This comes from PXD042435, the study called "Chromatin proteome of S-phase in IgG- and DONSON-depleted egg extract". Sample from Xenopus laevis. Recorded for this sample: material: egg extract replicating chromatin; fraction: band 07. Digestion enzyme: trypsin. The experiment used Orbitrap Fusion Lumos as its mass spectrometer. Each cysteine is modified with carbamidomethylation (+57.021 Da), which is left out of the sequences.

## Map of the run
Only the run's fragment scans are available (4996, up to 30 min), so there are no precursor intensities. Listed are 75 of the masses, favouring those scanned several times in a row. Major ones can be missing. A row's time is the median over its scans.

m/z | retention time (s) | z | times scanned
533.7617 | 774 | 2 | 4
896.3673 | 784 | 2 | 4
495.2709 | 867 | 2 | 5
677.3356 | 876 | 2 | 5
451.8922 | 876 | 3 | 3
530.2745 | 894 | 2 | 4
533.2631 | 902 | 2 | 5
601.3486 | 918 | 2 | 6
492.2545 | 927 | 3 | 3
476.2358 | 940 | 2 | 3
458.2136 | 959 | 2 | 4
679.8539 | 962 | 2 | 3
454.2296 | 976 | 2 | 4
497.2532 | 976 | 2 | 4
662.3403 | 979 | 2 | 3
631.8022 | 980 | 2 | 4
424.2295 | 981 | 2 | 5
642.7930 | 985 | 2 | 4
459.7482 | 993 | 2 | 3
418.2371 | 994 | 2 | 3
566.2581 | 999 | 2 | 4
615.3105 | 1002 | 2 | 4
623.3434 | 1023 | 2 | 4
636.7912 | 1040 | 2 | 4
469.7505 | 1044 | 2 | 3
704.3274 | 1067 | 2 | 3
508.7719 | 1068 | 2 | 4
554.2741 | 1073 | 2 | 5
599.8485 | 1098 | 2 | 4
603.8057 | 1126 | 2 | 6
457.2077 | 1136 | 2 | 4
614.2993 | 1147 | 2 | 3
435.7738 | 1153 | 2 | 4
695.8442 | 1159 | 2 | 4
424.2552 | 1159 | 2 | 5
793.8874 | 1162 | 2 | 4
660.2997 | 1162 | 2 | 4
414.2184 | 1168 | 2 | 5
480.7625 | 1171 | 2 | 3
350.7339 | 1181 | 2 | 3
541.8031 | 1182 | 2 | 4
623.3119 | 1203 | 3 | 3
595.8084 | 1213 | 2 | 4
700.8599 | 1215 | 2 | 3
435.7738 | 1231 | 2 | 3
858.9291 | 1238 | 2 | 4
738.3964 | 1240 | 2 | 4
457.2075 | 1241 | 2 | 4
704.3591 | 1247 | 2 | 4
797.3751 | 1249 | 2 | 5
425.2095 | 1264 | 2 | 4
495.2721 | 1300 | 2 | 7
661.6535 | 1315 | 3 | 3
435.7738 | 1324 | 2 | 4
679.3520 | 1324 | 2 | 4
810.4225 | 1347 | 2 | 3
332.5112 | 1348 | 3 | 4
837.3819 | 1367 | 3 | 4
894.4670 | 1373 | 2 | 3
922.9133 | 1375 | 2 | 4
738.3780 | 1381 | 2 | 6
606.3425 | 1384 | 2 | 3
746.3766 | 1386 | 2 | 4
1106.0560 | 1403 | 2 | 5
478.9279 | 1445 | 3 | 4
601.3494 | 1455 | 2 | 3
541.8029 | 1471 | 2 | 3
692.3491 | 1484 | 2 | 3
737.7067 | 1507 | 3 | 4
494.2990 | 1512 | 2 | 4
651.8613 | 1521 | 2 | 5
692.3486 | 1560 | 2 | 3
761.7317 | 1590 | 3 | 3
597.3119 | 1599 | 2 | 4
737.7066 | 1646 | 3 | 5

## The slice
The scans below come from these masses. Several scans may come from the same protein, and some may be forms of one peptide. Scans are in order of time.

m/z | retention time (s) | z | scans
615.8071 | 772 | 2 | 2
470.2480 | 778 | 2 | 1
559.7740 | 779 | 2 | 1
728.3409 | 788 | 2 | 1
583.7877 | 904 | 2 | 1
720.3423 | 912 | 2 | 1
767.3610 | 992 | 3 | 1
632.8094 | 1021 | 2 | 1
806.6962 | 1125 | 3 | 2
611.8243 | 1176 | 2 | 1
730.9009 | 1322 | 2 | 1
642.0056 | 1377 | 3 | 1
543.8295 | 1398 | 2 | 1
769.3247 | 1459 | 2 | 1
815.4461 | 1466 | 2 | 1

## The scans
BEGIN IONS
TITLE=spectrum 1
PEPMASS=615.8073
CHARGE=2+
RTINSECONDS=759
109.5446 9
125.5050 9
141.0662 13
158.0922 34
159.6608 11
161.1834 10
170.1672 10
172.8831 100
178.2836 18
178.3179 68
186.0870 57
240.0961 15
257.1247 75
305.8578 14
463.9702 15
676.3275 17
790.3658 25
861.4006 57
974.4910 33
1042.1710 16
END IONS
Ions assigned: 158.0922 (a2), 186.0870 (b2), 240.0961 (b3-NH3), 257.1247 (b3), 676.3275 (y6), 790.3658 (y7), 861.4006 (y8), 974.4910 (y9)
Top candidate: NAALANAQSENK, probability 0.90

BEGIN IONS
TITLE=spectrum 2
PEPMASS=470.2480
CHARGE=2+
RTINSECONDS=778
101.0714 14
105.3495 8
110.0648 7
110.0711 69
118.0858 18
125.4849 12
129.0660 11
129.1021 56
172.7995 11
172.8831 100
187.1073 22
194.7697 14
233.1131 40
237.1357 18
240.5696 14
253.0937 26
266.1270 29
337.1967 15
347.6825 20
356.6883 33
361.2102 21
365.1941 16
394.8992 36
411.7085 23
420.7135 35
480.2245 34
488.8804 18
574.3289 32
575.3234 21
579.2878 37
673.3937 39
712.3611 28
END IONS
Ions assigned: 101.0714 (a2), 110.0711 (imm H), 118.0858 (y1), 129.0660 (b2), 233.1131 (y2), 237.1357 (internal VH), 253.0937 (internal HD), 337.1967 (a4), 347.6825 (y6-H2O²⁺), 356.6883 (y6²⁺), 361.2102 (y3), 365.1941 (b4), 411.7085 (b8²⁺), 480.2245 (b5), 579.2878 (b6), 712.3611 (y6)
Top candidate: GAVHDVKDV, probability 0.99

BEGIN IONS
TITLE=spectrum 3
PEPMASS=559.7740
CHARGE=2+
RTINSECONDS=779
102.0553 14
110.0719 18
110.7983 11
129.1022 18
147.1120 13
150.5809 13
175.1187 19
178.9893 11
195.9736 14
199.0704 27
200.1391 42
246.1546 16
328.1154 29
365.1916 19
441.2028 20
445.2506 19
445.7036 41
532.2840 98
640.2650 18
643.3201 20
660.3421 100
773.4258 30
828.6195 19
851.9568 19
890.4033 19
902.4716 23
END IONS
Ions assigned: 102.0553 (a1), 175.1187 (y1), 199.0704 (b2-H2O), 246.1546 (y2), 328.1154 (b3-H2O), 445.2506 (y4), 532.2840 (y5), 643.3201 (y6-NH3), 660.3421 (y6), 773.4258 (y7), 902.4716 (y8)
Top candidate: ESELQSAQAR, probability 0.99

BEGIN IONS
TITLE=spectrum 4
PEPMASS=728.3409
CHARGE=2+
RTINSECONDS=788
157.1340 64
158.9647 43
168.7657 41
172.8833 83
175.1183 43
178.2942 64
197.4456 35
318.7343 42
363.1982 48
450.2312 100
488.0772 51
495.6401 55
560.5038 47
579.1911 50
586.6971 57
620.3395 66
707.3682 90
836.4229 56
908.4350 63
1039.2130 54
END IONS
Ions assigned: 157.1340 (a2), 175.1183 (y1), 363.1982 (y3), 450.2312 (y4), 620.3395 (y6), 707.3682 (y7), 908.4350 (y9)
Top candidate: LASEM(ox)NSSAVSSTR, probability 0.90

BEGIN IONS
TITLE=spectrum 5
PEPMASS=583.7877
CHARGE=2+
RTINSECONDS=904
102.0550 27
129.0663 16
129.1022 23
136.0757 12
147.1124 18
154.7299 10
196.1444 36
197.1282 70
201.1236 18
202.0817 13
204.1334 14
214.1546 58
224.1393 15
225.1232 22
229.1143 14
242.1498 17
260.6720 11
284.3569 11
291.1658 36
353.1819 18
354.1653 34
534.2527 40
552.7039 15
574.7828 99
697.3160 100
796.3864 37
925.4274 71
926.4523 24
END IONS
Ions assigned: 102.0550 (imm E), 129.1022 (y1-H2O), 136.0757 (imm Y), 147.1124 (y1), 204.1334 (y2), 214.1546 (a2), 224.1393 (b2-H2O), 225.1232 (b2-NH3), 242.1498 (b2), 291.1658 (y3), 353.1819 (b3-H2O), 354.1653 (b3-NH3), 534.2527 (y5), 574.7828 (prec-H2O²⁺), 697.3160 (y6), 796.3864 (y7), 925.4274 (y8)
Top candidate: QIEVYNESGK, probability 0.99

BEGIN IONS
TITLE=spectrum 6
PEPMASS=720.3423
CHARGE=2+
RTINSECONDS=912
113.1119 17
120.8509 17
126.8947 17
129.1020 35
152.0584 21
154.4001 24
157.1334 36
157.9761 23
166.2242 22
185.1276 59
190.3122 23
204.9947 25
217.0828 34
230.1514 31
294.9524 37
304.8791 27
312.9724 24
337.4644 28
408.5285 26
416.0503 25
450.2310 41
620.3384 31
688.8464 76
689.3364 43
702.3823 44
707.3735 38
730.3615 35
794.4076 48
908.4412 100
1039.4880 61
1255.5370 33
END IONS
Against scan 4, this peptide measures about 16.00 Da lighter. Shared peaks include scan 4's y4, y6, y7 and y9.
Ions assigned: 157.1334 (a2), 185.1276 (b2), 217.0828 (internal SE), 450.2310 (y4), 620.3384 (y6), 707.3735 (y7), 794.4076 (y8), 908.4412 (y9), 1039.4880 (y10), 1255.5370 (y12)
Top candidate: LASEMNSSAVSSTR, probability 0.99

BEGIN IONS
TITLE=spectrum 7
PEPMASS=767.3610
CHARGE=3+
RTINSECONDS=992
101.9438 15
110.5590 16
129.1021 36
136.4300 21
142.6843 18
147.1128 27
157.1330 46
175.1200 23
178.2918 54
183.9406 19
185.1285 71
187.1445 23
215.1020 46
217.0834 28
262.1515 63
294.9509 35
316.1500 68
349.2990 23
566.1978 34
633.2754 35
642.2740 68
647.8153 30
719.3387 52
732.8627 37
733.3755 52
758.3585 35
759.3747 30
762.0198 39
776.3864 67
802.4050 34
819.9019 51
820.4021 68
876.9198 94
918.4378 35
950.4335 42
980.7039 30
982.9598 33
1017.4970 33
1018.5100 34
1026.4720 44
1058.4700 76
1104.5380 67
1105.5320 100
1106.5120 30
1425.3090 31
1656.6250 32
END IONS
Ions assigned: 157.1330 (a2), 175.1200 (y1), 185.1285 (b2), 262.1515 (y2), 647.8153 (y11²⁺), 719.3387 (b14²⁺), 732.8627 (y13²⁺), 776.3864 (y14²⁺), 819.9019 (y15²⁺), 820.4021 (y15²⁺ M+1), 876.9198 (y16²⁺), 918.4378 (y17-CH4SO²⁺), 950.4335 (y17²⁺), 1026.4720 (y19-CH4SO²⁺), 1058.4700 (y19²⁺)
Top candidate: LASEM(ox)NSSAVSSTREELTESR, probability 0.99

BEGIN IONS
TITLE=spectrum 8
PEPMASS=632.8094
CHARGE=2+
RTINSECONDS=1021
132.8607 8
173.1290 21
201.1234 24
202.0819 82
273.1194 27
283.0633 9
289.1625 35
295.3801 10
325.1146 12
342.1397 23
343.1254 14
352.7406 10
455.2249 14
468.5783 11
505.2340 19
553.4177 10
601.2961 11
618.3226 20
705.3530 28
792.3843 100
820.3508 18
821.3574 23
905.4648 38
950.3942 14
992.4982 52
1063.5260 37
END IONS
Ions assigned: 173.1290 (internal SL-CO), 201.1234 (internal SL), 202.0819 (b2), 273.1194 (b3), 289.1625 (y2), 342.1397 (b4-H2O), 343.1254 (b4-NH3), 455.2249 (b5-H2O), 505.2340 (y4), 601.2961 (y5-NH3), 618.3226 (y5), 705.3530 (y6), 792.3843 (y7), 905.4648 (y8), 992.4982 (y9), 1063.5260 (y10)
Top candidate: SNASLSSLTDNR, probability 0.99

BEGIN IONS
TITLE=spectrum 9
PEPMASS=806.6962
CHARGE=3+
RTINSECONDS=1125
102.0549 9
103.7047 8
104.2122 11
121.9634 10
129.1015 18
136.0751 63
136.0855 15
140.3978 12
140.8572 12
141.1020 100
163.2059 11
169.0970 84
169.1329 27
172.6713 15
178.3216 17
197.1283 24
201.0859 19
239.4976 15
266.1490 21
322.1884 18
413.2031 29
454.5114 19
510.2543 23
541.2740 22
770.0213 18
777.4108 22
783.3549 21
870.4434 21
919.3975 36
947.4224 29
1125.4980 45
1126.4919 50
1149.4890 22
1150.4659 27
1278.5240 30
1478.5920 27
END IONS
Ions assigned: 102.0549 (imm E), 129.1015 (y1-H2O), 136.0751 (imm Y), 141.1020 (a2), 169.0970 (b2), 169.1329 (internal PV-CO), 197.1283 (internal PV), 201.0859 (internal AE), 266.1490 (b3), 413.2031 (internal PVSE), 510.2543 (internal PPVSE), 541.2740 (y5), 777.4108 (b8), 919.3975 (y16²⁺), 947.4224 (y8), 1125.4980 (y20²⁺), 1149.4890 (y10), 1278.5240 (y11), 1478.5920 (y13)
Top candidate: APPVSEPVYAEESDYQDAEGHK, probability 0.90

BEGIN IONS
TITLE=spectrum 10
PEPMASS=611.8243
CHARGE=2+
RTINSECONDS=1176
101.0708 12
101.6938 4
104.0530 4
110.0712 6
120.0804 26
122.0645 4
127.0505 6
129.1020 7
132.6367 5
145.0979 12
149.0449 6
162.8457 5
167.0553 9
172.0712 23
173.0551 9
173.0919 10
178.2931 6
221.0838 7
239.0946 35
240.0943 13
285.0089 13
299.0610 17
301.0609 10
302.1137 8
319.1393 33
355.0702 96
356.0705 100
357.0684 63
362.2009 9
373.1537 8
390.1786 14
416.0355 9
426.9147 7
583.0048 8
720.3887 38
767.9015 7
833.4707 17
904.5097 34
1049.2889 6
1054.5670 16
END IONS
Ions assigned: 101.0708 (imm Q), 120.0804 (imm F), 129.1020 (y1-H2O), 172.0712 (b2), 302.1137 (b3-NH3), 319.1393 (b3), 362.2009 (y3), 373.1537 (b4-NH3), 390.1786 (b4), 720.3887 (y7), 833.4707 (y8), 904.5097 (y9)
Top candidate: NGFALGSTIQSK, probability 0.90

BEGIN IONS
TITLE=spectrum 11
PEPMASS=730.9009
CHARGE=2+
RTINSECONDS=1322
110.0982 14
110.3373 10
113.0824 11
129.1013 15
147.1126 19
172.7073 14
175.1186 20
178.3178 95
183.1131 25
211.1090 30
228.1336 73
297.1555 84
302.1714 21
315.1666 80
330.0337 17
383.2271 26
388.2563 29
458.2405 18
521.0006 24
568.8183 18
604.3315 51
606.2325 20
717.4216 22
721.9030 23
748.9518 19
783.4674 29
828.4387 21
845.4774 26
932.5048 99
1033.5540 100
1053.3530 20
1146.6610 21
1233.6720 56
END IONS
Ions assigned: 129.1013 (y1-H2O), 147.1126 (y1), 211.1090 (b2-NH3), 228.1336 (b2), 297.1555 (b3-H2O), 302.1714 (internal SLT), 315.1666 (b3), 388.2563 (y3), 458.2405 (y8-NH3²⁺), 604.3315 (y5), 717.4216 (y6), 721.9030 (prec-H2O²⁺), 845.4774 (y7), 932.5048 (y8), 1033.5540 (y9), 1233.6720 (y11)
Top candidate: INSLTSQLSELQK, probability 0.99

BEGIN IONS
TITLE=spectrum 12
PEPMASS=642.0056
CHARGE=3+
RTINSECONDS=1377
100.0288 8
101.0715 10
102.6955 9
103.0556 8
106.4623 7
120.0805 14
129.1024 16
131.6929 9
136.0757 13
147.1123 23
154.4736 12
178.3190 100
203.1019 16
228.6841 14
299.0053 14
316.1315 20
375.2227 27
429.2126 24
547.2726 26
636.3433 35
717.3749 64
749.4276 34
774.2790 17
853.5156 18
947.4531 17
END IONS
Ions assigned: 101.0715 (a1), 129.1024 (y1-H2O), 147.1123 (y1), 375.2227 (y3), 547.2726 (y5), 636.3433 (b6), 717.3749 (y7), 749.4276 (b7)
Top candidate: QGHTLVLLDTEGLGDVEK, probability 0.90

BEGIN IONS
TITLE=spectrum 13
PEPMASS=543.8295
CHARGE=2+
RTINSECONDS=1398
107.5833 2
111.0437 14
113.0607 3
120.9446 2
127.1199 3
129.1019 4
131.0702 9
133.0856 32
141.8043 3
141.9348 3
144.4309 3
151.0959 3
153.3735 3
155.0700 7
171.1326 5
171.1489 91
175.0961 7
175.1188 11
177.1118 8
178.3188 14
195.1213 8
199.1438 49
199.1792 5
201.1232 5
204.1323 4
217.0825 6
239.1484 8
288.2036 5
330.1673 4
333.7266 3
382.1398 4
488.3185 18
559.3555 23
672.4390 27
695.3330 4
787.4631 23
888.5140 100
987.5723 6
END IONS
Ions assigned: 171.1489 (a2), 175.1188 (y1), 199.1438 (b2), 201.1232 (internal VT), 217.0825 (internal TD), 288.2036 (y2), 330.1673 (internal TDL), 488.3185 (y4), 559.3555 (y5), 672.4390 (y6), 787.4631 (y7), 888.5140 (y8)
Top candidate: VVTDLASIIR, probability 0.99

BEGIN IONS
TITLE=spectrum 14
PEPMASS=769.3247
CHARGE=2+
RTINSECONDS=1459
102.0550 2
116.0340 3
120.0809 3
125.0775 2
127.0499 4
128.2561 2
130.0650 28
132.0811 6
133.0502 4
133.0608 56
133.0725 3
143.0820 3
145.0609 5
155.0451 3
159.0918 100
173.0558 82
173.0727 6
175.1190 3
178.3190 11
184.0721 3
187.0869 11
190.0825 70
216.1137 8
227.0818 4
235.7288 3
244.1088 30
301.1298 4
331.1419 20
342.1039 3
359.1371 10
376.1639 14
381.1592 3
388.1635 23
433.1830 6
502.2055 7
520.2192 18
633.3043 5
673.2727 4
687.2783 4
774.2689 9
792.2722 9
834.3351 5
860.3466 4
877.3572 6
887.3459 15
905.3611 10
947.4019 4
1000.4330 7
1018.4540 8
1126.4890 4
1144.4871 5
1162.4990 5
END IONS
Ions assigned: nothing assigned
Top candidate: unassigned

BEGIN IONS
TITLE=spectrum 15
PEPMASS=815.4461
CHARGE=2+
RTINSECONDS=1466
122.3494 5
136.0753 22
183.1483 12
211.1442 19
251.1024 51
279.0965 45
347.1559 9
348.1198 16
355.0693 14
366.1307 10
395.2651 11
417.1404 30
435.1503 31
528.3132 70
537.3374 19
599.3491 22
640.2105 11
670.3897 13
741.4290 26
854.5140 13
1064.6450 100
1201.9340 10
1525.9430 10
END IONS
Ions assigned: 136.0753 (imm Y), 183.1483 (internal LP-CO), 211.1442 (internal LP), 251.1024 (a2), 279.0965 (b2), 348.1198 (b3-H2O), 366.1307 (b3), 395.2651 (internal PLLA), 435.1503 (b4-H2O), 528.3132 (y5), 537.3374 (internal PLLAAA), 599.3491 (y6), 670.3897 (y7), 741.4290 (y8), 854.5140 (y9), 1064.6450 (y11)
Top candidate: DYSSLPLLAAAPQVGK, probability 0.99

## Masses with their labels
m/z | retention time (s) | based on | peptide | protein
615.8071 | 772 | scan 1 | NAALANAQSENK | lmnb1.L
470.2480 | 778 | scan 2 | GAVHDVKDV | -
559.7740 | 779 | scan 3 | ESELQSAQAR | lmnb1.L
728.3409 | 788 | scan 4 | LASEM(ox)NSSAVSSTR | lmnb1.L
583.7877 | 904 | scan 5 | QIEVYNESGK | wdr76
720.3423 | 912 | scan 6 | LASEMNSSAVSSTR | lmnb1.L
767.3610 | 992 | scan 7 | LASEM(ox)NSSAVSSTREELTESR | lmnb1.L
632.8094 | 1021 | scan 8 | SNASLSSLTDNR | coil
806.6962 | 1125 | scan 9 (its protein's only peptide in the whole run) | APPVSEPVYAEESDYQDAEGHK | cttn.L (rests on one peptide)
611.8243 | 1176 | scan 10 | NGFALGSTIQSK | Guanylate-binding protein 1-like (A0A8J1L7R1)
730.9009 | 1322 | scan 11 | INSLTSQLSELQK | lmnb1.L
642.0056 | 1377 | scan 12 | QGHTLVLLDTEGLGDVEK | Guanylate-binding protein 1-like (A0A8J1L7R1)
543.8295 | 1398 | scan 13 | VVTDLASIIR | coil
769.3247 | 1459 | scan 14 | no label | -
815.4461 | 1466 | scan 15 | DYSSLPLLAAAPQVGK | coil

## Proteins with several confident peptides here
- Scans 1, 3, 4, 6, 7 and 11: 5 peptides of Lamin B1 L homeolog (lmnb1.L, Q8AVZ3). These scans cover residues 125-134, 146-157, 277-297 and 300-312 of its 584 residues.
- Scans 8, 13 and 15: 3 peptides of Coilin (coil, Q09003). These scans cover residues 37-46, 327-338 and 425-440 of its 536 residues.
- Scans 10 and 12: 2 peptides of Guanylate-binding protein 1-like (LOC108695919, A0A8J1L7R1). These scans cover residues 198-209 and 224-241 of its 752 residues.